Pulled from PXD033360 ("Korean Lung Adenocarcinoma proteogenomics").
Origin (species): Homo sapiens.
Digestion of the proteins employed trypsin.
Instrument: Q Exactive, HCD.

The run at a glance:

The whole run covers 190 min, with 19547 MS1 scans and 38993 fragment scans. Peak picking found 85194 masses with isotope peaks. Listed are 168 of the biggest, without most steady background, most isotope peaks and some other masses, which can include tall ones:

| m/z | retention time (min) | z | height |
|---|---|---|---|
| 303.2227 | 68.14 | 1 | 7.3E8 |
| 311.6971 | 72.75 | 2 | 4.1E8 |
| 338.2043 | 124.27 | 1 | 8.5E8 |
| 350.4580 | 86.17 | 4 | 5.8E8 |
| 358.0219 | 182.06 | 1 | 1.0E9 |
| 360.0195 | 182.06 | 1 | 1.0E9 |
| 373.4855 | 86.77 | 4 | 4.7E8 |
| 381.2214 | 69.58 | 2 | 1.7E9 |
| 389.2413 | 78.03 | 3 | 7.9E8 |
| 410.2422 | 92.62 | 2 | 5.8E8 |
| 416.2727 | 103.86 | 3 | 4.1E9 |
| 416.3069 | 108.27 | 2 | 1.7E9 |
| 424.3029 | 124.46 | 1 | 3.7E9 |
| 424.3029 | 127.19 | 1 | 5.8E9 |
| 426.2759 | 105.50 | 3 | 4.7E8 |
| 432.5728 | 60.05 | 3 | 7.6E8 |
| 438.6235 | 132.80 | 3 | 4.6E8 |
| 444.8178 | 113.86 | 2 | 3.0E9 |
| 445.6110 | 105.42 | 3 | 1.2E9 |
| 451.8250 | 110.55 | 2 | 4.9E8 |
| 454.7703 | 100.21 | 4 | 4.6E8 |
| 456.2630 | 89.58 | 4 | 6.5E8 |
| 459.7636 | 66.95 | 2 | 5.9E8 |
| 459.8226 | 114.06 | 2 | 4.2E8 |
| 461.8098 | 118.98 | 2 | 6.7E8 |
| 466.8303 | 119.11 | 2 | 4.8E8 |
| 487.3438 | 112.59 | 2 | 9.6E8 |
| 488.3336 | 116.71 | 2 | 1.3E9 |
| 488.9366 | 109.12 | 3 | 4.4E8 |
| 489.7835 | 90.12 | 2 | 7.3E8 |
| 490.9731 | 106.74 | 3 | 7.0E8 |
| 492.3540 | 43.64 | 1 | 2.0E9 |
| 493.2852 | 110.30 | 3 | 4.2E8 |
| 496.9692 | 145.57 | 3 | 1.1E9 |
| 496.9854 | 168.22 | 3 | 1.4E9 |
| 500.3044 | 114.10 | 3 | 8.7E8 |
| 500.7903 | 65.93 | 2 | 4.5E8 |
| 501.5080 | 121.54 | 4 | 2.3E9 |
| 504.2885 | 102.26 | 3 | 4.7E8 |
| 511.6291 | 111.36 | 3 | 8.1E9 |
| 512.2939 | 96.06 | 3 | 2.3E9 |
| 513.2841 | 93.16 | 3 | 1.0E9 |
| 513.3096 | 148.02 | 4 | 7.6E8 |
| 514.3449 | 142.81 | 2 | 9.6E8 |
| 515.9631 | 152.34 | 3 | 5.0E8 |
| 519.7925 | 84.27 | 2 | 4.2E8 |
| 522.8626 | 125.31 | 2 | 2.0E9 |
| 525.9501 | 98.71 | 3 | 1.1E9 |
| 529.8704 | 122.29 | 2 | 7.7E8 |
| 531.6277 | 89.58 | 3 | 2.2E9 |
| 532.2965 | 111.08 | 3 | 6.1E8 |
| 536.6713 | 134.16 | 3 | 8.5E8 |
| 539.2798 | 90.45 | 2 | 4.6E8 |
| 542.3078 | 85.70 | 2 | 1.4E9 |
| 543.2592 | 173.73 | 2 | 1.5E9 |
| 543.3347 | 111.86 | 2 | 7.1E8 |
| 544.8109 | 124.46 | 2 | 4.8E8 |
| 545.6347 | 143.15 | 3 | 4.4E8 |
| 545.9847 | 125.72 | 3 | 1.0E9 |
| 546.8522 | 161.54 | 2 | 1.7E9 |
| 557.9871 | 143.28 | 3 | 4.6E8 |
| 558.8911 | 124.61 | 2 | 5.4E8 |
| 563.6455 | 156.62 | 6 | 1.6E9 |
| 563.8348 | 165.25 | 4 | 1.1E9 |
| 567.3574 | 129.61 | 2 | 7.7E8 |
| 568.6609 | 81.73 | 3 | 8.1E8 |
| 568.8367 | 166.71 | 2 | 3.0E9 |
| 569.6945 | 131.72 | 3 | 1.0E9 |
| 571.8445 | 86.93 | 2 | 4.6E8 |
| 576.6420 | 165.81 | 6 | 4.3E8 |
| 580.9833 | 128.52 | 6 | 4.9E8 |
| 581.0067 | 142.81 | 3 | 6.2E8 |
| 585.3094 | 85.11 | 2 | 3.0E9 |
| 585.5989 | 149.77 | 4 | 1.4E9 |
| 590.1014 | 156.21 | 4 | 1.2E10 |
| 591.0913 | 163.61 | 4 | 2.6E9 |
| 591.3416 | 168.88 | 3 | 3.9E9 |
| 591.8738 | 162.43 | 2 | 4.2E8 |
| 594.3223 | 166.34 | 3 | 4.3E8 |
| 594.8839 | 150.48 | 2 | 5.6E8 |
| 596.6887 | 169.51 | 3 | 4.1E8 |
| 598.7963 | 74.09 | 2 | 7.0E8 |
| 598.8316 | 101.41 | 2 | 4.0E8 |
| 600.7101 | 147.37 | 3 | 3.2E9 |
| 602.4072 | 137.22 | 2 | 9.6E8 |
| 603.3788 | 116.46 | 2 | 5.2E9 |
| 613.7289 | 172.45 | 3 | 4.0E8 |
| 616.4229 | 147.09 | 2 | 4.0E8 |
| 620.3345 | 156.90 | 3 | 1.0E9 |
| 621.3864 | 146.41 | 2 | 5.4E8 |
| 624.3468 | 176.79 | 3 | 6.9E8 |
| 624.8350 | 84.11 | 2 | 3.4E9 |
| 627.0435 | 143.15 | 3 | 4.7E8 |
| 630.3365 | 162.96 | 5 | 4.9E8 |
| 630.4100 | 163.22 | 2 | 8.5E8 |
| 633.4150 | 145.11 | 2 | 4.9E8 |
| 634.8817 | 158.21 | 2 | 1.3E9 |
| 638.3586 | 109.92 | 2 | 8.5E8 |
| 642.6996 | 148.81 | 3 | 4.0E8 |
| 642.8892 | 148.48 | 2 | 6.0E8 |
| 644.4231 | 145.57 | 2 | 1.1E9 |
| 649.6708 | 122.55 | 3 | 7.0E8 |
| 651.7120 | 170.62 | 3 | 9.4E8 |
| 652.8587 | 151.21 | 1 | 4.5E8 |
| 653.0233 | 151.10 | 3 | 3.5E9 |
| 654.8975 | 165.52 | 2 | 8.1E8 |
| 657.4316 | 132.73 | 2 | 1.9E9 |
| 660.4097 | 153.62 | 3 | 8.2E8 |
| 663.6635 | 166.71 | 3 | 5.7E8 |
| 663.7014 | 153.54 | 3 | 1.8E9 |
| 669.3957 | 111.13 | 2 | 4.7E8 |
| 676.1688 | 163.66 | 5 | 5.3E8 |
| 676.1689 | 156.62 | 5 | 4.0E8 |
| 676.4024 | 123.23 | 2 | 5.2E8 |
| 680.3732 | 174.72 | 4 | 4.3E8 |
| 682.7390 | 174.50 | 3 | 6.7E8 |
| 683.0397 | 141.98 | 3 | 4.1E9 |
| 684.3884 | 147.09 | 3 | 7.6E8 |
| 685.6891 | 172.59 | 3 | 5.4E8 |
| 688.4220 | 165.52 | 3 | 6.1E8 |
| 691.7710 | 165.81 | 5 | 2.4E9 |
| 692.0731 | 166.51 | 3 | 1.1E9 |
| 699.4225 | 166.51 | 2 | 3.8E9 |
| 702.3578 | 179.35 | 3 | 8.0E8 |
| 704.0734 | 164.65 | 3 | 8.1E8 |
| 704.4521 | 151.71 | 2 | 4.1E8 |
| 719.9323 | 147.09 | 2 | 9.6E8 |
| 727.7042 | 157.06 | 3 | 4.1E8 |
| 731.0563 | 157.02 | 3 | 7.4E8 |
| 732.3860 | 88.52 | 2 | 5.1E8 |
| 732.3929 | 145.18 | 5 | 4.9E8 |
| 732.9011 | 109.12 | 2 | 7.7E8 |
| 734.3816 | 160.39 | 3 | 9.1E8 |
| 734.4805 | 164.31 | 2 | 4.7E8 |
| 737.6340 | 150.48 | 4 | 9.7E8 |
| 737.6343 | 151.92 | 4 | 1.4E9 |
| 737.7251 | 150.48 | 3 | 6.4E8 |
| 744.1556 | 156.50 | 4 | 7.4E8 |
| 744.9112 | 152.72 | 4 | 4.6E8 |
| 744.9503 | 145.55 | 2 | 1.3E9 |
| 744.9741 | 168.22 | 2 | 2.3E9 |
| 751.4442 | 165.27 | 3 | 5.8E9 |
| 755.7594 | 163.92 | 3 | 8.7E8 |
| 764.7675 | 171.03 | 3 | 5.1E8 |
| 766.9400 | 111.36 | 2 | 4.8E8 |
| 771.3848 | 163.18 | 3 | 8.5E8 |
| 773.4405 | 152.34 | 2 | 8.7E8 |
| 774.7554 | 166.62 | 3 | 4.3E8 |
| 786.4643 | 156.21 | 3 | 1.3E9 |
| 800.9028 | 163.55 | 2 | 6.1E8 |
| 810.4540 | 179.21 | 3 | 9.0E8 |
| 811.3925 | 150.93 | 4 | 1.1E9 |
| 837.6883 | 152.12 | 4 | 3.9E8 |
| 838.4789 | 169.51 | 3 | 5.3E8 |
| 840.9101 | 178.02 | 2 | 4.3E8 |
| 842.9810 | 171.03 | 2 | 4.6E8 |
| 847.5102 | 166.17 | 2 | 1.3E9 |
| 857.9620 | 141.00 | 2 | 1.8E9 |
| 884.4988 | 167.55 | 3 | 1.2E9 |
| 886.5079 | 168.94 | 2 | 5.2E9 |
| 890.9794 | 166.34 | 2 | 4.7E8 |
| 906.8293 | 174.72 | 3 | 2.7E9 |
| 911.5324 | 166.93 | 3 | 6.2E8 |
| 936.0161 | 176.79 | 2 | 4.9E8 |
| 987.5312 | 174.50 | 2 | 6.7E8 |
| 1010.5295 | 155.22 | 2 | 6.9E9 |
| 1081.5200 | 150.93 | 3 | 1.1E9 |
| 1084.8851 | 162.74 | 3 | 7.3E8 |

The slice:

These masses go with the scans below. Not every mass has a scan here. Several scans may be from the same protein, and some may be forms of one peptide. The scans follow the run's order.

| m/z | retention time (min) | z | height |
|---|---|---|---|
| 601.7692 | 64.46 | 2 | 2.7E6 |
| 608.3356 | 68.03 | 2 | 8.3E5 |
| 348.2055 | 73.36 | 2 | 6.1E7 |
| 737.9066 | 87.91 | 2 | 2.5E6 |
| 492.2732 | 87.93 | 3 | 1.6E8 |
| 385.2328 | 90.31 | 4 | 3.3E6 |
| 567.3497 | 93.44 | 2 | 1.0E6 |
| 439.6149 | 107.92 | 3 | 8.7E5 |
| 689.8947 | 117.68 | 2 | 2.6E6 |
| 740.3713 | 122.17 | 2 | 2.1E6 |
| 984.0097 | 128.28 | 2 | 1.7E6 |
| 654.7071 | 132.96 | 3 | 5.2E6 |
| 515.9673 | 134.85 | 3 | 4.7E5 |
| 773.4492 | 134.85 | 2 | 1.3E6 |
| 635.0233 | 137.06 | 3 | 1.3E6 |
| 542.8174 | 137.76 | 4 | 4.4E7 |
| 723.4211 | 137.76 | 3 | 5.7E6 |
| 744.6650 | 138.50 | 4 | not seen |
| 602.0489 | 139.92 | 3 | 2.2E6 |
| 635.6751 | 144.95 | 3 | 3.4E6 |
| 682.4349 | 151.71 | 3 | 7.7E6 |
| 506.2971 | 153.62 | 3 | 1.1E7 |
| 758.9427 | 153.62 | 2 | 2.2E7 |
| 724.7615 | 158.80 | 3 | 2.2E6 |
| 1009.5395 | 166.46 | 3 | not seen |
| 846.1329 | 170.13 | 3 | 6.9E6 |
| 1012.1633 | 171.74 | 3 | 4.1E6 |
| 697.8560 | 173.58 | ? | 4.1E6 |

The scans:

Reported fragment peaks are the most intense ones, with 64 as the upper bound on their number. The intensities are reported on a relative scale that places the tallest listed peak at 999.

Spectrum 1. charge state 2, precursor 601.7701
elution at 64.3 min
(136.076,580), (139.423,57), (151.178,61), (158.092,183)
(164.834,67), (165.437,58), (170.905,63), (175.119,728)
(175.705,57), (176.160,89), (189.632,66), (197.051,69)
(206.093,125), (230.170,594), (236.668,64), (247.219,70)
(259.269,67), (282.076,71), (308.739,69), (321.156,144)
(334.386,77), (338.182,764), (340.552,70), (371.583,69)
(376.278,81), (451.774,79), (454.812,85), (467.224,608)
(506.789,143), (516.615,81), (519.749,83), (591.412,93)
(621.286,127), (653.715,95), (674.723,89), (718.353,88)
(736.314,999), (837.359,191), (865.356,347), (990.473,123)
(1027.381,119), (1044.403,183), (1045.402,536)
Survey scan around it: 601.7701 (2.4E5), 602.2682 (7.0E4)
Assigned peaks:
- 175.119: y1 +R
- 338.182: y2 +Y
- 467.224: y3 +E
- 621.286: b4
- 736.314: b5 +D
- 865.356: b6 +E
- 158.092: y1-17
- 321.156: y2-17
- 837.359: a6
- 136.076: imm. Y
- 230.170: tag ion
Top hit: (+229.16)-SC(+57.02)SGDEYR
Est. probability: 0.95
Protein: Phosphoacetylglucosamine mutase (PGM3, O95394)

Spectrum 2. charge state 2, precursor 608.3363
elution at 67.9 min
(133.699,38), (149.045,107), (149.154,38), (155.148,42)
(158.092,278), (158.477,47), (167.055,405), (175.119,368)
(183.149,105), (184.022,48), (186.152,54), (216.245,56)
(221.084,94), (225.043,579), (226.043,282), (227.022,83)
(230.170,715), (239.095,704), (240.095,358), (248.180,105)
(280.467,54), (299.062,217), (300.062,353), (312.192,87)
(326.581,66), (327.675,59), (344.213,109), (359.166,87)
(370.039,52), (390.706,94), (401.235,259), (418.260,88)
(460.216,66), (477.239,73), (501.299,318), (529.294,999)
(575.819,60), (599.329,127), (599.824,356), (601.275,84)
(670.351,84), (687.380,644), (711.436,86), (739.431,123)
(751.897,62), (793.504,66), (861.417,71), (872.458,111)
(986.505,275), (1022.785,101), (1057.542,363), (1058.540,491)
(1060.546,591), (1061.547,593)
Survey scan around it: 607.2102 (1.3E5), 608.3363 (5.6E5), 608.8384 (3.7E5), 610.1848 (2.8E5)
Assigned peaks:
- 175.119: y1 +R
- 477.239: y5
- 687.380: y7 +PI
- 872.458: y9 +GQ
- 344.213: b1 +(+229.16)-N
- 401.235: b2 +G
- 529.294: b3 +Q
- 739.431: b5 +PI
- 158.092: y1-17
- 359.166: y4-17
- 460.216: y5-17
- 670.351: y7-17
- 501.299: a3
- 711.436: a5
- 599.329: prec-18^2
- 599.824: prec-17^2
- 312.192: int. PIT
- 230.170: tag ion
Top hit: (+229.16)-NGQPITSGGR
Est. probability: 0.95
Protein: Myosin light chain kinase, smooth muscle (MYLK, Q15746)

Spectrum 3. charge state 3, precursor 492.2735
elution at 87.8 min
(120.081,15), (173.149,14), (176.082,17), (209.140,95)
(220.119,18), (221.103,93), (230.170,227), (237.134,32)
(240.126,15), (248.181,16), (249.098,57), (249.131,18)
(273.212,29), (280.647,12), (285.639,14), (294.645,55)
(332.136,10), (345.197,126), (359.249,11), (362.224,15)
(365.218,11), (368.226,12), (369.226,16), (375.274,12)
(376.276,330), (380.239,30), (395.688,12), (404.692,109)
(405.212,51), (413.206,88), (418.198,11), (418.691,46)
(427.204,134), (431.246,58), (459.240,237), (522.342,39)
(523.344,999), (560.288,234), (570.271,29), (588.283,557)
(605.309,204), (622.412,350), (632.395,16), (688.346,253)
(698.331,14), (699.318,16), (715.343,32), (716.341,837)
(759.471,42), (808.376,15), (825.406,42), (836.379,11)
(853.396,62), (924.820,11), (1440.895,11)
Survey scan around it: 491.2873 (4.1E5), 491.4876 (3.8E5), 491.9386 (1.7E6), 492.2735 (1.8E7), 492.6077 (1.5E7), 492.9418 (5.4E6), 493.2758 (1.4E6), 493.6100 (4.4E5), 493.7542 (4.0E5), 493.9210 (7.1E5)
Assigned peaks:
- 376.276: y1 +K(+229.16)
- 523.344: y2 +F
- 622.412: y3 +V
- 759.471: y4 +H
- 380.239: y4^2
- 345.197: b1 +(+229.16)-D
- 459.240: b2 +N
- 588.283: b3 +E
- 716.341: b4 +Q
- 853.396: b5 +H
- 427.204: b5^2
- 359.249: y1-17
- 570.271: b3-18
- 698.331: b4-18
- 699.318: b4-17
- 836.379: b5-17
- 418.198: b5-18^2
- 418.691: b5-17^2
- 431.246: a2
- 560.288: a3
- 688.346: a4
- 825.406: a5
- 209.140: int. HV-28
- 237.134: int. HV
- 120.081: imm. F
- 230.170: tag ion
Top hit: (+229.16)-DNEQHVFK(+229.16)
Est. probability: 0.99
Protein: Complement factor B (CFB, P00751)

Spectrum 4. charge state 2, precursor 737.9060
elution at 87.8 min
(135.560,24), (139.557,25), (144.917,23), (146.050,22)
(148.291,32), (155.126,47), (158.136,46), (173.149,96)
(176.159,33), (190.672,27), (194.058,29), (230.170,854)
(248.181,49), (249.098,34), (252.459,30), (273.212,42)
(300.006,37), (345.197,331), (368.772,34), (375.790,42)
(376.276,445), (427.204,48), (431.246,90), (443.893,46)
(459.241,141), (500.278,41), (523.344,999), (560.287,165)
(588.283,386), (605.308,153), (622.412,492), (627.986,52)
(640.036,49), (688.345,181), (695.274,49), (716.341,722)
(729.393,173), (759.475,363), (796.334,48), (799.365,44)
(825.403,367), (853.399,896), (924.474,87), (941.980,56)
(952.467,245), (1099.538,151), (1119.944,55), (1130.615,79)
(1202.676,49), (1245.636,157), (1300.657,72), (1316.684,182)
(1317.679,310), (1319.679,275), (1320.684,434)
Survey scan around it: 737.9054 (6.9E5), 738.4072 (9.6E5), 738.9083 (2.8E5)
The same neutral mass as scan 3, in a different charge state and at about the same time. The peaks in common include scan 3's b3, b4, b5, b5^2, y1, y2, y3 and y4.
Assigned peaks:
- 376.276: y1 +K(+229.16)
- 523.344: y2 +F
- 622.412: y3 +V
- 759.475: y4 +H
- 1130.615: y7 +NEQ
- 345.197: b1 +(+229.16)-D
- 459.241: b2 +N
- 588.283: b3 +E
- 716.341: b4 +Q
- 853.399: b5 +H
- 427.204: b5^2
- 952.467: b6 +V
- 1099.538: b7 +F
- 500.278: y6-17^2
- 431.246: a2
- 560.287: a3
- 688.345: a4
- 825.403: a5
- 924.474: a6
- 729.393: prec-17^2
- 230.170: tag ion
Top hit: (+229.16)-DNEQHVFK(+229.16)
Est. probability: 0.99
Protein: Complement factor B (CFB, P00751)

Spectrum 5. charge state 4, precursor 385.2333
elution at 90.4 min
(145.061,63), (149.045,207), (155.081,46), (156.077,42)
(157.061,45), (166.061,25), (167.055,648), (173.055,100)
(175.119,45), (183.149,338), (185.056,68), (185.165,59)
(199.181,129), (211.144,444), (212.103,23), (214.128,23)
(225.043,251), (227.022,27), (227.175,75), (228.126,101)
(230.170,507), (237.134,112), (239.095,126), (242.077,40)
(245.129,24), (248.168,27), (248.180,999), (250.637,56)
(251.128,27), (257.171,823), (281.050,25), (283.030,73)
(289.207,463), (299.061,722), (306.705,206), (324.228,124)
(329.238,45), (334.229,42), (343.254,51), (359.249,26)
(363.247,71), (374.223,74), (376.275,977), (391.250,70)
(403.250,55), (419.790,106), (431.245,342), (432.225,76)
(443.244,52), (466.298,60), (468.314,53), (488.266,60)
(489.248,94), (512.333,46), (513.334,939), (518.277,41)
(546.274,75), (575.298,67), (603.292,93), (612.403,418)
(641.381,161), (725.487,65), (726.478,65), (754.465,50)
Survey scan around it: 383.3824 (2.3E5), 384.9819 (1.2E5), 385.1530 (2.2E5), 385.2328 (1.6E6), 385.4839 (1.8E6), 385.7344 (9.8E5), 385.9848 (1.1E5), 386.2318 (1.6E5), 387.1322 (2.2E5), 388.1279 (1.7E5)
Assigned peaks:
- 376.275: y1 +K(+229.16)
- 513.334: y2 +H
- 257.171: y2^2
- 612.403: y3 +V
- 306.705: y3^2
- 725.487: y4 +I
- 363.247: y4^2
- 419.790: y5^2 +L
- 468.314: y6^2 +P
- 489.248: b3 +(+229.16)-GDS
- 546.274: b4 +G
- 603.292: b5 +G
- 359.249: y1-17
- 374.223: a2
- 518.277: a4
- 575.298: a5
- 212.103: int. GGP
- 324.228: int. PLI
- 230.170: tag ion
Top hit: (+229.16)-GDSGGPLIVHK(+229.16)
Est. probability: 0.99
Protein: Complement factor B (CFB, P00751)

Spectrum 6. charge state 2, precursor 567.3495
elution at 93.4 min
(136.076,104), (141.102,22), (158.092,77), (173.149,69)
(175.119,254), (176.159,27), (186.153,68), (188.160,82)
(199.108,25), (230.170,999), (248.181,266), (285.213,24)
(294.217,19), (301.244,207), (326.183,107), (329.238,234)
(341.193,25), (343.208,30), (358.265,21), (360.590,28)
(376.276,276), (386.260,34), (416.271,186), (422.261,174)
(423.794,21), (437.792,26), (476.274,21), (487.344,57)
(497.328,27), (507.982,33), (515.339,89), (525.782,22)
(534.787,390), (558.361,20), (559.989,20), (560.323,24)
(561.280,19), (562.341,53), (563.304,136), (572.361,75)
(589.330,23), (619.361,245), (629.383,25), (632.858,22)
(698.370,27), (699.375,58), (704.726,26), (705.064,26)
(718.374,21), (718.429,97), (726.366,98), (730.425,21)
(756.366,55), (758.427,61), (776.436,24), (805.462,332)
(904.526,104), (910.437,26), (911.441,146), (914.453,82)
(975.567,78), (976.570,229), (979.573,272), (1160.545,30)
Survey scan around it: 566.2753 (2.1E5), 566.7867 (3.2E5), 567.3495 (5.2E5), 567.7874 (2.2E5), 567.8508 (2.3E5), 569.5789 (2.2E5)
Assigned peaks:
- 376.276: y1 +K(+229.16)
- 562.341: y3 +GE
- 619.361: y4 +G
- 718.429: y5 +V
- 805.462: y6 +S
- 329.238: b1 +(+229.16)-V
- 416.271: b2 +S
- 515.339: b3 +V
- 572.361: b4 +G
- 629.383: b5 +G
- 758.427: b6 +E
- 358.265: y1-18
- 497.328: b3-18
- 301.244: a1
- 487.344: a3
- 730.425: a6
- 230.170: tag ion
Top hit: (+229.16)-VSVGGEK(+229.16)
Est. probability: 0.99
Protein: Complement factor B (CFB, P00751)

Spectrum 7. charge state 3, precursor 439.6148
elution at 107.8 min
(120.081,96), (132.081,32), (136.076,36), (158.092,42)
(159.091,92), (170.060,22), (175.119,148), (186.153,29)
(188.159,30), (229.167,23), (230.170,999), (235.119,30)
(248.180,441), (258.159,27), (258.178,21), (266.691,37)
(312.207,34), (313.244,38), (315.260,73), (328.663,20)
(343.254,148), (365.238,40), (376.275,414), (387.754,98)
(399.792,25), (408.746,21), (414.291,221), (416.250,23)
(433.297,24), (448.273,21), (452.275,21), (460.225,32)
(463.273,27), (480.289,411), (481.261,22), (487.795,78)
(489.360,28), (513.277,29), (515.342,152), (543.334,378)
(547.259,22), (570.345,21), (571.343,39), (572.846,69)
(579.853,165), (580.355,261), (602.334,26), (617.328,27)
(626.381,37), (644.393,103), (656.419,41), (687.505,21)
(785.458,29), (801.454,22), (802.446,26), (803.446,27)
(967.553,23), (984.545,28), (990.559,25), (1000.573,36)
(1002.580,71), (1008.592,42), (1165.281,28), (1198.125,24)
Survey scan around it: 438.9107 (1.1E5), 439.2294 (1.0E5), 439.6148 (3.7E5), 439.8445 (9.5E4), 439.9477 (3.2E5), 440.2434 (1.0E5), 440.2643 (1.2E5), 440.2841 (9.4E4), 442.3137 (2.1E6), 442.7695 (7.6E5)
Assigned peaks:
- 376.275: y1 +K(+229.16)
- 266.691: y2^2 +R
- 387.754: y4^2 +LE
- 452.275: y5^2 +E
- 487.795: y6^2 +A
- 343.254: b1 +(+229.16)-L
- 414.291: b2 +A
- 543.334: b3 +E
- 656.419: b4 +L
- 785.458: b5 +E
- 258.178: y2-17^2
- 644.393: y3-17
- 315.260: a1
- 515.342: a3
- 230.170: tag ion
Top hit: (+229.16)-LAELERK(+229.16)
Est. probability: 0.90
Protein: F-box only protein 28 (FBXO28, Q9NVF7)

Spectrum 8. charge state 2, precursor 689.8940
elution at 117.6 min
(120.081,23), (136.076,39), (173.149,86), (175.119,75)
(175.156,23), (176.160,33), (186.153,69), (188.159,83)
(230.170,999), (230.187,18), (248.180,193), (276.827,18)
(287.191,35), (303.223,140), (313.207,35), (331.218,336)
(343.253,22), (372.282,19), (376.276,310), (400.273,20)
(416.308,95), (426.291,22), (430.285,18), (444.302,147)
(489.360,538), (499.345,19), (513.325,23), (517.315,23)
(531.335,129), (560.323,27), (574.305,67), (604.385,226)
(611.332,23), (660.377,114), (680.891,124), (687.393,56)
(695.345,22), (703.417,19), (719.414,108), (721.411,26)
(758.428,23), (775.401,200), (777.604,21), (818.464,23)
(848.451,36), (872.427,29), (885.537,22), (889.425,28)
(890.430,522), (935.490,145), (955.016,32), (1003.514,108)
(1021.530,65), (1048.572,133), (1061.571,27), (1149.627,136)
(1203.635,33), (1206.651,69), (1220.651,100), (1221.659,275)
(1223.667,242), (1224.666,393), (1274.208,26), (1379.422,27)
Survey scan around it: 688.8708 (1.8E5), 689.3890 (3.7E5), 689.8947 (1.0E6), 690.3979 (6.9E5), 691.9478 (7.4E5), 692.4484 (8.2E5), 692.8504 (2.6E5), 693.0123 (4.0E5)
Assigned peaks:
- 376.276: y1 +K(+229.16)
- 489.360: y2 +L
- 604.385: y3 +D
- 719.414: y4 +D
- 848.451: y5 +E
- 935.490: y6 +S
- 1048.572: y7 +L
- 331.218: b1 +(+229.16)-T
- 444.302: b2 +L
- 531.335: b3 +S
- 660.377: b4 +E
- 775.401: b5 +D
- 890.430: b6 +D
- 1003.514: b7 +L
- 426.291: b2-18
- 513.325: b3-18
- 872.427: b6-18
- 303.223: a1
- 416.308: a2
- 680.891: prec-18^2
- 230.170: tag ion
Top hit: (+229.16)-TLSEDDLK(+229.16)
Est. probability: 0.99
Protein: Myosin light chain kinase, smooth muscle (MYLK, Q15746)

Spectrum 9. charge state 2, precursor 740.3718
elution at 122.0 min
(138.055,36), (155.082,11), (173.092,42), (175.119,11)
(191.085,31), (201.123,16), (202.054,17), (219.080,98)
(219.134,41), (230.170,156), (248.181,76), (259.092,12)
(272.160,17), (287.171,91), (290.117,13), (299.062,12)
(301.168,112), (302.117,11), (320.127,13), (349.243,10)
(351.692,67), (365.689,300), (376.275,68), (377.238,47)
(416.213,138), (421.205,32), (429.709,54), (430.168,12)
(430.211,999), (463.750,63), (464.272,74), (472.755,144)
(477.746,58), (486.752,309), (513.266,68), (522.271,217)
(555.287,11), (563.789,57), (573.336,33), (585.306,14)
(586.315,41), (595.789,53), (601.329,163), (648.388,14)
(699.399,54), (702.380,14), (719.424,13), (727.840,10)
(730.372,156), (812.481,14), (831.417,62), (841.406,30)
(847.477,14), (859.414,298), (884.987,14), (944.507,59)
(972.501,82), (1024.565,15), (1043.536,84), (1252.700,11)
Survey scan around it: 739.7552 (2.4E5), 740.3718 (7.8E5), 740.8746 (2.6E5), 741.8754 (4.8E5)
Assigned peaks:
- 219.134: y2 +TV
- 377.238: b1 +(+229.16)-F
- 464.272: b2 +S
- 601.329: b3 +H
- 730.372: b4 +E
- 859.414: b5 +E
- 430.211: b5^2
- 972.501: b6 +I
- 486.752: b6^2
- 1043.536: b7 +A
- 522.271: b7^2
- 595.789: b8^2 +M(+15.99)
- 201.123: y2-18
- 272.160: y3-18
- 841.406: b5-18
- 421.205: b5-18^2
- 477.746: b6-18^2
- 513.266: b7-18^2
- 349.243: a1
- 573.336: a3
- 702.380: a4
- 831.417: a5
- 944.507: a6
- 155.082: int. AT-18
- 173.092: int. AT
- 191.085: int. AM(+15.99)-28
- 219.080: int. AM(+15.99)
- 259.092: int. EE
- 290.117: int. AM(+15.99)A
- 302.117: int. M(+15.99)AT-18
- 320.127: int. M(+15.99)AT
- 230.170: tag ion
Top hit: (+229.16)-FSHEEIAM(+15.99)ATV
Est. probability: 0.99
Protein: Fructose-bisphosphate aldolase A (ALDOA, P04075)

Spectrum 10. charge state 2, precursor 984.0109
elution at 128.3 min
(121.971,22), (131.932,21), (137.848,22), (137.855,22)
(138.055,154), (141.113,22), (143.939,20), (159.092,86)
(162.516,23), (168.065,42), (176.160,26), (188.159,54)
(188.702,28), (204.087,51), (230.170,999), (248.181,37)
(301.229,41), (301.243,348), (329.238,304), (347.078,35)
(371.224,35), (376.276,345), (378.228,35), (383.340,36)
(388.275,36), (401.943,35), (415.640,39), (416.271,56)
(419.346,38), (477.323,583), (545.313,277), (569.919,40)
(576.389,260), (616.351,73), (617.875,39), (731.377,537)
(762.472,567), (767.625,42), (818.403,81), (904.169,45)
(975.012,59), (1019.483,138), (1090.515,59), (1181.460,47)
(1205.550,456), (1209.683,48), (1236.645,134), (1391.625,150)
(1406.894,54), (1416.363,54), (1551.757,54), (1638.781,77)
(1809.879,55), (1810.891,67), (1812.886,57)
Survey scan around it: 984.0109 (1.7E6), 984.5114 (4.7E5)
Assigned peaks:
- 376.276: y1 +K(+229.16)
- 477.323: y2 +T
- 576.389: y3 +V
- 762.472: y4 +W
- 1236.645: y9
- 1551.757: y12 +EAD
- 1638.781: y13 +S
- 329.238: b1 +(+229.16)-V
- 416.271: b2 +S
- 545.313: b3 +E
- 616.351: b4 +A
- 731.377: b5 +D
- 818.403: b6 +S
- 1019.483: b8 +SN
- 1090.515: b9 +A
- 1205.550: b10 +D
- 1391.625: b11 +W
- 301.243: a1
- 388.275: a2
- 975.012: prec-18^2
- 159.092: imm. W
- 230.170: tag ion
Top hit: (+229.16)-VSEADSSNADWVTK(+229.16)
Est. probability: 0.99
Protein: Complement factor B (CFB, P00751)

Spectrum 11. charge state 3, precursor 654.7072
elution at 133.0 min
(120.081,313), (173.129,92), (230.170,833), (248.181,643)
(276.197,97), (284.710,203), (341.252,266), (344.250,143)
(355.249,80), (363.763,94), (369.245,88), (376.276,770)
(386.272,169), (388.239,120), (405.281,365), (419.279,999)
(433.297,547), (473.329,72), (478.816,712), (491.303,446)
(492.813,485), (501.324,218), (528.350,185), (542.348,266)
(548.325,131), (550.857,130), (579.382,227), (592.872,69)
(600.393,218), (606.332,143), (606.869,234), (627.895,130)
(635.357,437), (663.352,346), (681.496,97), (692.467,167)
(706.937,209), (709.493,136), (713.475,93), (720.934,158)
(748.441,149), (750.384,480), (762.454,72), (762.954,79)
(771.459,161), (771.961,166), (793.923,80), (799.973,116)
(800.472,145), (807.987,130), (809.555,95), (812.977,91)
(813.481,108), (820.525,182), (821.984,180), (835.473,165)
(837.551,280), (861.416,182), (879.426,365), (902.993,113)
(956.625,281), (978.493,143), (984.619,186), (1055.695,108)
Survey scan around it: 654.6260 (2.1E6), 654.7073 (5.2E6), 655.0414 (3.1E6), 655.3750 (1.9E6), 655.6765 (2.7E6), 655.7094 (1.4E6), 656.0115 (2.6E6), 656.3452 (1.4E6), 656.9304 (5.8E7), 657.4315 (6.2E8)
Assigned peaks:
- 376.276: y1 +K(+229.16)
- 491.303: y2 +D
- 606.332: y3 +D
- 663.352: y4 +G
- 750.384: y5 +S
- 879.426: y6 +E
- 978.493: y7 +V
- 386.272: b1 +(+229.16)-R
- 709.493: b4 +PII
- 355.249: b4^2
- 837.551: b5 +Q
- 419.279: b5^2
- 984.619: b6 +F
- 492.813: b6^2
- 542.348: b7^2 +V
- 606.869: b8^2 +E
- 793.923: b12^2
- 861.416: y6-18
- 579.382: b3-17
- 692.467: b4-17
- 820.525: b5-17
- 681.496: a4
- 809.555: a5
- 956.625: a6
- 120.081: imm. F
- 230.170: tag ion
Top hit: (+229.16)-RPIIQFVESGDDK(+229.16)
Est. probability: 0.99
Protein: Tripartite motif-containing protein 29 (TRIM29, Q14134)

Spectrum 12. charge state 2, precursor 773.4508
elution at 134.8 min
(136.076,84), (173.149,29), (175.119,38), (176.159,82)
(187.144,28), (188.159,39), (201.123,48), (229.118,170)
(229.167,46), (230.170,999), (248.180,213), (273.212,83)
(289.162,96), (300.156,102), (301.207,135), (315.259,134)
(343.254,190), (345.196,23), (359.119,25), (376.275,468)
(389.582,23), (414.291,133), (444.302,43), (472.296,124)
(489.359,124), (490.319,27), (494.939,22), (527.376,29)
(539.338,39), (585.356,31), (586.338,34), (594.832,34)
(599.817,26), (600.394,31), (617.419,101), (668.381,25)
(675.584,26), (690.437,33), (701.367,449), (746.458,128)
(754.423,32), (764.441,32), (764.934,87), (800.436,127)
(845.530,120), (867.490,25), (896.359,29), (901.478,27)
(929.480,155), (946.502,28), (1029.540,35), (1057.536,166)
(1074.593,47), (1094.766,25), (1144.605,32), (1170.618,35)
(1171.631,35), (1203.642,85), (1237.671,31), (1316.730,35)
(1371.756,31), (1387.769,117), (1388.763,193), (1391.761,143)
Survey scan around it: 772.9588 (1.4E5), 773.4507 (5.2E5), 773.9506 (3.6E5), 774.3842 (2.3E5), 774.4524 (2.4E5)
Assigned peaks:
- 376.275: y1 +K(+229.16)
- 489.359: y2 +L
- 617.419: y3 +Q
- 746.458: y4 +E
- 845.530: y5 +V
- 1074.593: y7 +ND
- 1203.642: y8 +E
- 343.254: b1 +(+229.16)-L
- 472.296: b2 +E
- 586.338: b3 +N
- 701.367: b4 +D
- 800.436: b5 +V
- 929.480: b6 +E
- 1057.536: b7 +Q
- 1170.618: b8 +L
- 600.394: y3-17
- 315.259: a1
- 444.302: a2
- 901.478: a6
- 1029.540: a7
- 764.441: prec-18^2
- 764.934: prec-17^2
- 201.123: int. VE-28
- 229.118: int. VE
- 359.119: int. END
- 230.170: tag ion
- 1171.631: b8+i
Top hit: (+229.16)-LENDVEQLK(+229.16)
Est. probability: 0.99
Protein: Pleckstrin homology domain-containing family A member 7 (PLEKHA7, Q6IQ23)

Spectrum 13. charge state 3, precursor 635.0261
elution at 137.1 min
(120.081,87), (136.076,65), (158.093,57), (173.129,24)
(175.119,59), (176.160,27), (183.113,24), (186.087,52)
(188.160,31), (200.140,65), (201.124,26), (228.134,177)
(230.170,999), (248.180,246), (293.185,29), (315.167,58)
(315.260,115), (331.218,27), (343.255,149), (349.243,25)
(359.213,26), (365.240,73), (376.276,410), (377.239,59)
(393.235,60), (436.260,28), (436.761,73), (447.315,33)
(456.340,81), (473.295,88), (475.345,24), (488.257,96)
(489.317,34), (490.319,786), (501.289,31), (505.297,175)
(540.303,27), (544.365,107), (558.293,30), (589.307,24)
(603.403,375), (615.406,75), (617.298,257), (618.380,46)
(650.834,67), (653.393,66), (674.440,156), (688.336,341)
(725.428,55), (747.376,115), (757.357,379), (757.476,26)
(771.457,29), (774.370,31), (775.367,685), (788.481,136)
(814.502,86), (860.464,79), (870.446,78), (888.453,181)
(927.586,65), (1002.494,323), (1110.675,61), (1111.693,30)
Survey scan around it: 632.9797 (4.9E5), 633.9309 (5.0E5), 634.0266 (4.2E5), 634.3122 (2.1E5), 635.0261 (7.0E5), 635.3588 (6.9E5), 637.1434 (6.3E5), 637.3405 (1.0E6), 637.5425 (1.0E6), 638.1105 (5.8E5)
Assigned peaks:
- 376.276: y1 +K(+229.16)
- 490.319: y2 +N
- 603.403: y3 +I
- 674.440: y4 +A
- 788.481: y5 +N
- 359.213: b1 +(+229.16)-E
- 488.257: b2 +E
- 617.298: b3 +E
- 688.336: b4 +A
- 775.367: b5 +S
- 888.453: b6 +I
- 1002.494: b7 +N
- 473.295: y2-17
- 771.457: y5-17
- 757.357: b5-18
- 870.446: b6-18
- 331.218: a1
- 589.307: a3
- 747.376: a5
- 158.093: int. NA-28
- 173.129: int. SI-28
- 183.113: int. SI-18
- 186.087: int. NA
- 200.140: int. IN-28
- 201.124: int. SI
- 228.134: int. IN
- 315.167: int. SIN
- 230.170: tag ion
Top hit: (+229.16)-EEEASINLNAINK(+229.16)
Est. probability: 0.90
Protein: Fructose-bisphosphate aldolase A (ALDOA, P04075)

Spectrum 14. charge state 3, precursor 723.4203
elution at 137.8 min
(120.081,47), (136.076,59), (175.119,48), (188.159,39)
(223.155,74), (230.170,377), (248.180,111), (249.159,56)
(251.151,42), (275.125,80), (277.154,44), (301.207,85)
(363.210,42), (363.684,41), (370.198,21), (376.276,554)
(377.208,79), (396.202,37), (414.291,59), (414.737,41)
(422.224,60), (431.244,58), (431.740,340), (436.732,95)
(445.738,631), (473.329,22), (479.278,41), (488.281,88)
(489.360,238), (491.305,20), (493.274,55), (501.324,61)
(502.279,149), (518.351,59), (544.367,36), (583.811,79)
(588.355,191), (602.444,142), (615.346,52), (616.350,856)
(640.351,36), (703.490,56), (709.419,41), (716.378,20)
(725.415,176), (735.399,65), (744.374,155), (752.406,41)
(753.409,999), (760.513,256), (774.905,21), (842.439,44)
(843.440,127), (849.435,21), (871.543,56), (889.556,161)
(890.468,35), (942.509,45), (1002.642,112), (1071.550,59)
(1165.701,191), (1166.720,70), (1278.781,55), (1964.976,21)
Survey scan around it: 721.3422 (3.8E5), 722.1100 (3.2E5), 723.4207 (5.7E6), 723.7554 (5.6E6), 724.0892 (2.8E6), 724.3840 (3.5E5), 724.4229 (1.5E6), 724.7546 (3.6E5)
Assigned peaks:
- 376.276: y1 +K(+229.16)
- 489.360: y2 +L
- 602.444: y3 +L
- 703.490: y4 +T
- 760.513: y5 +G
- 889.556: y6 +E
- 1002.642: y7 +L
- 1165.701: y8 +Y
- 1278.781: y9 +I
- 301.207: b1 +(+229.16)-A
- 414.291: b2 +L
- 501.324: b3 +S
- 616.350: b4 +D
- 753.409: b5 +H
- 377.208: b5^2
- 890.468: b6 +H
- 445.738: b6^2
- 502.279: b7^2 +I
- 583.811: b8^2 +Y
- 640.351: b9^2 +L
- 871.543: y6-18
- 735.399: b5-18
- 436.732: b6-18^2
- 493.274: b7-18^2
- 774.905: b12-18^2
- 473.329: a3
- 588.355: a4
- 725.415: a5
- 223.155: int. HI-28
- 249.159: int. IY-28
- 251.151: int. HI
- 275.125: int. HH
- 277.154: int. IY
- 136.076: imm. Y
- 230.170: tag ion
Top hit: (+229.16)-ALSDHHIYLEGTLLK(+229.16)
Est. probability: 0.99
Protein: Fructose-bisphosphate aldolase A (ALDOA, P04075)

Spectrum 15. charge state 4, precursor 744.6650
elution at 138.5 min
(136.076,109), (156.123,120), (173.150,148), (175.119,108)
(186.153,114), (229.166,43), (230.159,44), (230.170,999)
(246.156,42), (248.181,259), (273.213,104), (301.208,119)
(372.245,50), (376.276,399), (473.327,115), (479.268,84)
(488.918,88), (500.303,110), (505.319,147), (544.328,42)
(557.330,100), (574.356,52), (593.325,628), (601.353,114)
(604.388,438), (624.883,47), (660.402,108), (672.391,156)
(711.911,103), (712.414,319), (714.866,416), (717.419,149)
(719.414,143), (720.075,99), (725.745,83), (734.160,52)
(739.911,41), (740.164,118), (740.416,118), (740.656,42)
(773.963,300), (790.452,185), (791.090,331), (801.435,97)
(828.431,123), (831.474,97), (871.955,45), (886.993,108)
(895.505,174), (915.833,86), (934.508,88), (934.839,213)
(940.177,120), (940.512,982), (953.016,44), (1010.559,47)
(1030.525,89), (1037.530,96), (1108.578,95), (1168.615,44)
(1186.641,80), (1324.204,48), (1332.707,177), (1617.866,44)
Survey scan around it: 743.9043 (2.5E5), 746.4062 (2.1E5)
Assigned peaks:
- 376.276: y1 +K(+229.16)
- 505.319: y2 +E
- 604.388: y3 +V
- 719.414: y4 +D
- 790.452: y5 +A
- 574.356: y6^2 +K(+229.16)
- 624.883: y7^2 +T
- 660.402: y8^2 +A
- 717.419: y9^2 +N
- 773.963: y10^2 +I
- 831.474: y11^2 +D
- 895.505: y12^2 +Q
- 953.016: y13^2 +D
- 301.208: b1 +(+229.16)-A
- 372.245: b2 +A
- 500.303: b3 +Q
- 601.353: b4 +T
- 672.391: b5 +A
- 801.435: b6 +E
- 479.268: b7^2 +R
- 593.325: b9^2 +LD
- 714.866: b11^2 +QD
- 828.431: b13^2 +IN
- 791.090: b18^3
- 886.993: y12-17^2
- 940.512: b7-17
- 1168.615: b9-17
- 273.213: a1
- 739.911: prec-18^4
- 740.164: prec-17^4
- 544.328: int. K(+229.16)AD
- 230.170: tag ion
- 740.416: prec-17^4+i
Top hit: (+229.16)-AAQTAERLDQDINATK(+229.16)ADVEK(+229.16) selected as M+1
Est. probability: 0.99
Protein: Cdc42-interacting protein 4 (TRIP10, Q15642)

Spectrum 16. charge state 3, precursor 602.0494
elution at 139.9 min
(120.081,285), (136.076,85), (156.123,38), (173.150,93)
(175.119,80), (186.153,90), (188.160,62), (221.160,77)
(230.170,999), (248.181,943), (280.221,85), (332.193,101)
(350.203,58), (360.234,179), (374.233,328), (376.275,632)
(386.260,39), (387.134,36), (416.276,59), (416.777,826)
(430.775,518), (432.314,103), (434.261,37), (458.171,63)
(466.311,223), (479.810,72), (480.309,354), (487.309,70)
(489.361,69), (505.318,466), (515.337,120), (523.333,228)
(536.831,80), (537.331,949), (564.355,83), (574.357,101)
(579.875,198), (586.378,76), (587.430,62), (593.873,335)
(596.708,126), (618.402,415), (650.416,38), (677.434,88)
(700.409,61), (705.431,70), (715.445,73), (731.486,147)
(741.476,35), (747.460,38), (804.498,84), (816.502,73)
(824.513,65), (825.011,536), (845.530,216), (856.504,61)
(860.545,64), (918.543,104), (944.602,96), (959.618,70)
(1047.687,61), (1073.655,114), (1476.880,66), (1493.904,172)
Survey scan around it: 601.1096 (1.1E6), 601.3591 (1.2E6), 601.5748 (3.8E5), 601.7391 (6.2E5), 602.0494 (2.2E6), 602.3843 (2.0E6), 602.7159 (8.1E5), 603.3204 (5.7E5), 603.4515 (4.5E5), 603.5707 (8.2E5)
Assigned peaks:
- 376.275: y1 +K(+229.16)
- 505.318: y2 +E
- 618.402: y3 +I
- 731.486: y4 +L
- 845.530: y5 +N
- 944.602: y6 +V
- 587.430: b1 +(+229.16)-K(+229.16)
- 747.460: b2 +C(+57.02)
- 374.233: b2^2
- 860.545: b3 +L
- 430.775: b3^2
- 959.618: b4 +V
- 480.309: b4^2
- 1073.655: b5 +N
- 537.331: b5^2
- 593.873: b6^2 +L
- 650.416: b7^2 +I
- 487.309: y2-18
- 230.170: tag ion
Top hit: (+229.16)-K(+229.16)C(+57.02)LVNLIEK(+229.16)
Est. probability: 0.99
Protein: Complement factor B (CFB, P00751)

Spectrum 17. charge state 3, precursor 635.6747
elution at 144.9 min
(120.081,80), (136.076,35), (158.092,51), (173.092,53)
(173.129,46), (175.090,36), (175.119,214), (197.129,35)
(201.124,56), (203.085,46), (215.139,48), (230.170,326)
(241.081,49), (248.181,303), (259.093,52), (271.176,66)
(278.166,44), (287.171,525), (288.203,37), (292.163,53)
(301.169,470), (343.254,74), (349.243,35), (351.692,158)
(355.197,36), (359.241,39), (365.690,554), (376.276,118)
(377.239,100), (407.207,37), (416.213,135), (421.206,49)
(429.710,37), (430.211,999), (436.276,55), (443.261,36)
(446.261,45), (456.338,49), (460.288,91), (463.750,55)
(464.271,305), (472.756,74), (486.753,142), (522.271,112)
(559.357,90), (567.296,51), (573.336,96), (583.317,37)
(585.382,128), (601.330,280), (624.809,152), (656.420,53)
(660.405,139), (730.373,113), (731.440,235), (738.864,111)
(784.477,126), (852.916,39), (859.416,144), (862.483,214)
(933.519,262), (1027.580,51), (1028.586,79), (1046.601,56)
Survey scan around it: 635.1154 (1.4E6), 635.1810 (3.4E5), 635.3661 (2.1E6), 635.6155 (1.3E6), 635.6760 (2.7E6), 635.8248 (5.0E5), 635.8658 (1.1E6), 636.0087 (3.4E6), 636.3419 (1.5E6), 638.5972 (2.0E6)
Compared with scan 9, the neutral mass is about 425.27 Da heavier. The peaks in common include that scan's b1, b2, b3, b4, b5, b5^2, b6^2 and b7^2.
Assigned peaks:
- 175.119: y1 +R
- 288.203: y2 +L
- 359.241: y3 +A
- 460.288: y4 +T
- 559.357: y5 +V
- 660.405: y6 +T
- 731.440: y7 +A
- 862.483: y8 +M
- 933.519: y9 +A
- 1046.601: y10 +I
- 377.239: b1 +(+229.16)-F
- 464.271: b2 +S
- 601.330: b3 +H
- 301.169: b3^2
- 730.373: b4 +E
- 365.690: b4^2
- 859.416: b5 +E
- 430.211: b5^2
- 486.753: b6^2 +I
- 522.271: b7^2 +A
- 158.092: y1-17
- 271.176: y2-17
- 443.261: y4-17
- 1028.586: y10-18
- 446.261: b2-18
- 583.317: b3-18
- 292.163: b3-18^2
- 421.206: b5-18^2
- 349.243: a1
- 436.276: a2
- 573.336: a3
- 173.092: int. AT
- 173.129: int. TV-28
- 175.090: int. AM-28
- 201.124: int. TV
- 203.085: int. AM
- 241.081: int. EE-18
- 259.093: int. EE
- 120.081: imm. F
- 230.170: tag ion
Top hit: (+229.16)-FSHEEIAMATVTALR
Est. probability: 0.99
Protein: Fructose-bisphosphate aldolase A (ALDOA, P04075)

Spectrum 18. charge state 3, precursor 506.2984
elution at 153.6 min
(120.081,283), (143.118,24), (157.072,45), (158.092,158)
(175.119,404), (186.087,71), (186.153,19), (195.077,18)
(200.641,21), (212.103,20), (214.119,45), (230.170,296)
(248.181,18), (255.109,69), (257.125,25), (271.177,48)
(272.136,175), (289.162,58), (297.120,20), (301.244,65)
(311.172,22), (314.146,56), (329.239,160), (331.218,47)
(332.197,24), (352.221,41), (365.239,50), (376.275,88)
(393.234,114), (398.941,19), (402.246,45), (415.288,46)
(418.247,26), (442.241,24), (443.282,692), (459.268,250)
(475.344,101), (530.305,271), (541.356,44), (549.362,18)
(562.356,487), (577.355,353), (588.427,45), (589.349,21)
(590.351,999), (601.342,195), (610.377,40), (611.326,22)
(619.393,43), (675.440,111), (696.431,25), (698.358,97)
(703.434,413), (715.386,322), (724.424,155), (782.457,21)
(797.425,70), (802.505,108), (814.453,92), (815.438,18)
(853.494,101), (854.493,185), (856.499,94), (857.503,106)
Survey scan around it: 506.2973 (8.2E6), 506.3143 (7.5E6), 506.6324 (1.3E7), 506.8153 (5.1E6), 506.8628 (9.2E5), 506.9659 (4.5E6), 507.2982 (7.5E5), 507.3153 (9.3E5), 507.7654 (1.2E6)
Assigned peaks:
- 175.119: y1 +R
- 289.162: y2 +N
- 402.246: y3 +I
- 459.268: y4 +G
- 530.305: y5 +A
- 601.342: y6 +A
- 715.386: y7 +N
- 814.453: y8 +V
- 329.239: b1 +(+229.16)-V
- 443.282: b2 +N
- 590.351: b3 +F
- 703.434: b4 +L
- 802.505: b5 +V
- 158.092: y1-17
- 272.136: y2-17
- 442.241: y4-17
- 698.358: y7-17
- 797.425: y8-17
- 301.244: a1
- 415.288: a2
- 562.356: a3
- 675.440: a4
- 186.087: int. NA
- 214.119: int. VN
- 257.125: int. NAA
- 314.146: int. NAAG
- 120.081: imm. F
- 230.170: tag ion
Top hit: (+229.16)-VNFLVNAAGINR
Est. probability: 0.99
Protein: 3-oxoacyl-[acyl-carrier-protein] reductase (CBR4, Q8N4T8)

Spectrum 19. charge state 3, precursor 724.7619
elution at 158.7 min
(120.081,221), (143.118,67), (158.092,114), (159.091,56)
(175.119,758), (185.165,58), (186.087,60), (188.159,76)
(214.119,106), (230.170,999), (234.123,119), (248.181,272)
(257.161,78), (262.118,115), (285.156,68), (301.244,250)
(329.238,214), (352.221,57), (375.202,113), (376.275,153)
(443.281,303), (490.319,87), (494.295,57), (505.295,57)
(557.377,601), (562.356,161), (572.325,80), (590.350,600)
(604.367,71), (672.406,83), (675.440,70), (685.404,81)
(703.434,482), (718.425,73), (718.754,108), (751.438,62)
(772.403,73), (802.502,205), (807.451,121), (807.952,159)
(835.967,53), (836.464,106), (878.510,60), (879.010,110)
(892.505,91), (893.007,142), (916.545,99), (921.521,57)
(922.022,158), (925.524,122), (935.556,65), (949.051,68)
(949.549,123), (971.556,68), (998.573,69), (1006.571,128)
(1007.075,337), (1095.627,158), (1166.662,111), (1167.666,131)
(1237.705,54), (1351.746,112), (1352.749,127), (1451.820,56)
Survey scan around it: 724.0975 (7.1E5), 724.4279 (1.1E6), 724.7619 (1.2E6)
Assigned peaks:
- 175.119: y1 +R
- 557.377: y5
- 672.406: y6 +D
- 921.521: y17^2
- 329.238: b1 +(+229.16)-V
- 443.281: b2 +N
- 590.350: b3 +F
- 703.434: b4 +L
- 802.502: b5 +V
- 916.545: b6 +N
- 807.451: b13^2
- 835.967: b14^2 +G
- 892.505: b15^2 +L
- 949.051: b16^2 +L
- 998.573: b17^2 +V
- 158.092: y1-17
- 257.161: y2-17
- 925.524: y8-17
- 1095.627: y10-17
- 1166.662: y11-17
- 1237.705: y12-17
- 1351.746: y13-17
- 301.244: a1
- 562.356: a3
- 675.440: a4
- 718.425: prec-17^3
- 186.087: int. NA
- 214.119: int. VN
- 234.123: int. NF-28
- 262.118: int. NF
- 285.156: int. VNA
- 375.202: int. NFL
- 120.081: imm. F
- 230.170: tag ion
- 718.754: prec-17^3+i
- 807.952: b13^2+i
- 836.464: b14^2+i
- 893.007: b15^2+i
- 922.022: y17^2+i
- 949.549: b16^2+i
- 1167.666: y11-17+i
- 1352.749: y13-17+i
Top hit: (+229.16)-VNFLVNAAGINRDGLLVR selected as M+2
Est. probability: 0.99
Protein: 3-oxoacyl-[acyl-carrier-protein] reductase (CBR4, Q8N4T8)

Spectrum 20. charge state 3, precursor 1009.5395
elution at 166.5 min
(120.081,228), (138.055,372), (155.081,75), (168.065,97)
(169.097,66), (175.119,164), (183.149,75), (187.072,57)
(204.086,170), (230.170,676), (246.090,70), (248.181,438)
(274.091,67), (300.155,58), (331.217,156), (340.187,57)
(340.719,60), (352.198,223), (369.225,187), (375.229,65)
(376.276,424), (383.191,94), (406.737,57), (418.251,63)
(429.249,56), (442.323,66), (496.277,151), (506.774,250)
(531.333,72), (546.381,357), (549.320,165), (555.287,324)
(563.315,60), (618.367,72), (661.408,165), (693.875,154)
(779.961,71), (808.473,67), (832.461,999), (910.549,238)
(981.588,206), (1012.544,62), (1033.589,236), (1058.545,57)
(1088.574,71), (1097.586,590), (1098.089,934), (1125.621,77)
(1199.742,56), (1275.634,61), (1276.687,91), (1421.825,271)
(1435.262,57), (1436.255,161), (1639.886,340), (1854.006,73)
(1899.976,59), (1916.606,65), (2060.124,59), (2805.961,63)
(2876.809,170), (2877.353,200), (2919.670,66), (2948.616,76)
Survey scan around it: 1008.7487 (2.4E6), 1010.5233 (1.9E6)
Assigned peaks:
- 175.119: y1 +R
- 369.225: y3 +PP
- 910.549: y8
- 981.588: y9 +A
- 1421.825: y13
- 1639.886: y15 +SM
- 1097.586: y20^2
- 331.217: b1 +(+229.16)-T
- 418.251: b2 +S
- 531.333: b3 +L
- 618.367: b4 +S
- 832.461: b6 +VD
- 693.875: b11^2
- 1058.545: b18^2
- 352.198: y3-17
- 1088.574: y20-18^2
- 429.249: int. PAFI
- 555.287: int. PSRVD
- 120.081: imm. F
- 230.170: tag ion
- 1098.089: y20^2+i
Top hit: (+229.16)-TSLSVDPSRVDSMPLTEAPAFILPPR selected as M+1
Est. probability: 0.90
Protein: Myosin light chain kinase, smooth muscle (MYLK, Q15746)

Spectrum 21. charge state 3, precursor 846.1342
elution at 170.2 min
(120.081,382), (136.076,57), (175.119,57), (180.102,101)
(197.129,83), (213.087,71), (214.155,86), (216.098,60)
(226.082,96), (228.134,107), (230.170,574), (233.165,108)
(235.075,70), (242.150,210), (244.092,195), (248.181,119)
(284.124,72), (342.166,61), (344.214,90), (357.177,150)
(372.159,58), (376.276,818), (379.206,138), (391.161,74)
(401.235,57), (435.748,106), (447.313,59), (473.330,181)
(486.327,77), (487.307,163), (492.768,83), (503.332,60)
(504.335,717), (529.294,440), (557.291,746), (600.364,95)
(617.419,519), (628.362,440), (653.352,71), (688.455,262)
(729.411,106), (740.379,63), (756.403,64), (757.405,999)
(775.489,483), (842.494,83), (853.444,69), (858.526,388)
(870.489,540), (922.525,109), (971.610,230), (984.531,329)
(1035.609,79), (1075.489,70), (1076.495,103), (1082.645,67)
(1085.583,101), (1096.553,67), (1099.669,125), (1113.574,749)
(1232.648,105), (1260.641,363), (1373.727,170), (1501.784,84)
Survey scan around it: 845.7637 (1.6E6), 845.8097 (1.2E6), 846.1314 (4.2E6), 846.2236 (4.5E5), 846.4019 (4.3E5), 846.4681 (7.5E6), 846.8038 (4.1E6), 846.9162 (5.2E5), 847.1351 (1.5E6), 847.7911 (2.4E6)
Assigned peaks:
- 376.276: y1 +K(+229.16)
- 504.335: y2 +Q
- 617.419: y3 +I
- 688.455: y4 +A
- 775.489: y5 +S
- 922.525: y6 +M(+15.99)
- 1035.609: y7 +L
- 344.214: b1 +(+229.16)-N
- 401.235: b2 +G
- 529.294: b3 +Q
- 628.362: b4 +V
- 757.405: b5 +E
- 870.489: b6 +L
- 984.531: b7 +N
- 1113.574: b8 +E
- 1260.641: b9 +F
- 1373.727: b10 +L
- 1501.784: b11 +Q
- 486.327: y2-18
- 487.307: y2-17
- 858.526: y6-64
- 971.610: y7-64
- 1099.669: y8-64
- 740.379: b5-17
- 1096.553: b8-17
- 600.364: a4
- 729.411: a5
- 842.494: a6
- 1085.583: a8
- 1232.648: a9
- 214.155: int. LQ-28
- 216.098: int. NE-28
- 226.082: int. NE-18
- 228.134: int. QV
- 235.075: int. M(+15.99)S
- 242.150: int. LQ
- 244.092: int. NE
- 357.177: int. QVE
- 391.161: int. NEF
- 120.081: imm. F
- 230.170: tag ion
Top hit: (+229.16)-NGQVELNEFLQLM(+15.99)SAIQK(+229.16)
Est. probability: 0.99
Protein: Glycerol-3-phosphate dehydrogenase, mitochondrial (GPD2, P43304)

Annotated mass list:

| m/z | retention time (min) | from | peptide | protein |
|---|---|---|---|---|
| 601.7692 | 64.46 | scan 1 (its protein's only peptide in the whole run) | (+229.16)-SC(+57.02)SGDEYR | PGM3 (rests on one peptide) |
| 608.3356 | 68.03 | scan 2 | (+229.16)-NGQPITSGGR | MYLK |
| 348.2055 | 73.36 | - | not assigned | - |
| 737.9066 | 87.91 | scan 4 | (+229.16)-DNEQHVFK(+229.16) | CFB |
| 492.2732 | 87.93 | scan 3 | (+229.16)-DNEQHVFK(+229.16) | CFB |
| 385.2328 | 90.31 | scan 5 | (+229.16)-GDSGGPLIVHK(+229.16) | CFB |
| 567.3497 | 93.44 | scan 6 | (+229.16)-VSVGGEK(+229.16) | CFB |
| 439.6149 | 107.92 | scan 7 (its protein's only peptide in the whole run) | (+229.16)-LAELERK(+229.16) | FBXO28 (rests on one peptide) |
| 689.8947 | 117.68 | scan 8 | (+229.16)-TLSEDDLK(+229.16) | MYLK |
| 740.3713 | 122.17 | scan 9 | (+229.16)-FSHEEIAM(+15.99)ATV | ALDOA |
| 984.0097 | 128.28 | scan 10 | (+229.16)-VSEADSSNADWVTK(+229.16) | CFB |
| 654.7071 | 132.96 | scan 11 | (+229.16)-RPIIQFVESGDDK(+229.16) | TRIM29 |
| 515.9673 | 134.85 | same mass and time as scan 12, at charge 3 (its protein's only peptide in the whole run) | (+229.16)-LENDVEQLK(+229.16) | PLEKHA7 (rests on one peptide) |
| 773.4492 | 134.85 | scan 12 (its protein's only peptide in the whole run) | (+229.16)-LENDVEQLK(+229.16) | PLEKHA7 (rests on one peptide) |
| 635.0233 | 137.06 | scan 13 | (+229.16)-EEEASINLNAINK(+229.16) | ALDOA |
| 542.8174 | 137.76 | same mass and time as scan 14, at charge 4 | (+229.16)-ALSDHHIYLEGTLLK(+229.16) | ALDOA |
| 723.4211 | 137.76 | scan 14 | (+229.16)-ALSDHHIYLEGTLLK(+229.16) | ALDOA |
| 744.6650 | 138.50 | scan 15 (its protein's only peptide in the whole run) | (+229.16)-AAQTAERLDQDINATK(+229.16)ADVEK(+229.16) selected as M+1 | TRIP10 (rests on one peptide) |
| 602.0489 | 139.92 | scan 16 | (+229.16)-K(+229.16)C(+57.02)LVNLIEK(+229.16) | CFB |
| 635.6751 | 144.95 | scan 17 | (+229.16)-FSHEEIAMATVTALR | ALDOA |
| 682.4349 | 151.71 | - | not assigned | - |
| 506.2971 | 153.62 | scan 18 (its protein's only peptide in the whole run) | (+229.16)-VNFLVNAAGINR | CBR4 (rests on one peptide) |
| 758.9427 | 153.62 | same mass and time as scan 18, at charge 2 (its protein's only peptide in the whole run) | (+229.16)-VNFLVNAAGINR | CBR4 (rests on one peptide) |
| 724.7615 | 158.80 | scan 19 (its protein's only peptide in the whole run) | (+229.16)-VNFLVNAAGINRDGLLVR selected as M+2 | CBR4 (rests on one peptide) |
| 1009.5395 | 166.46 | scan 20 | (+229.16)-TSLSVDPSRVDSMPLTEAPAFILPPR selected as M+1 | MYLK |
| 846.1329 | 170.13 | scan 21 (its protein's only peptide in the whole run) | (+229.16)-NGQVELNEFLQLM(+15.99)SAIQK(+229.16) | GPD2 (rests on one peptide) |
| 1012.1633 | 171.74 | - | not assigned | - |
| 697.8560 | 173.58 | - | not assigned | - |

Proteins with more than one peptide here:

- Scans 2, 8 and 20: 3 peptides of Myosin light chain kinase, smooth muscle (MYLK, Q15746). These scans cover residues 15-40, 69-78 and 909-916 of its 1914 residues.
- Scans 3, 4, 5, 6, 10 and 16: 5 peptides of Complement factor B (CFB, P00751). These scans cover residues 291-299, 324-337, 447-454, 539-545 and 697-707 of its 764 residues.
- Scans 9, 13, 14 and 17: 4 peptides of Fructose-bisphosphate aldolase A (ALDOA, P04075). These scans cover residues 216-230, 244-258 and 277-289 of its 364 residues.
- Scans 18 and 19: 2 peptides of 3-oxoacyl-[acyl-carrier-protein] reductase (CBR4, Q8N4T8). These scans cover residues 77-94 of its 237 residues.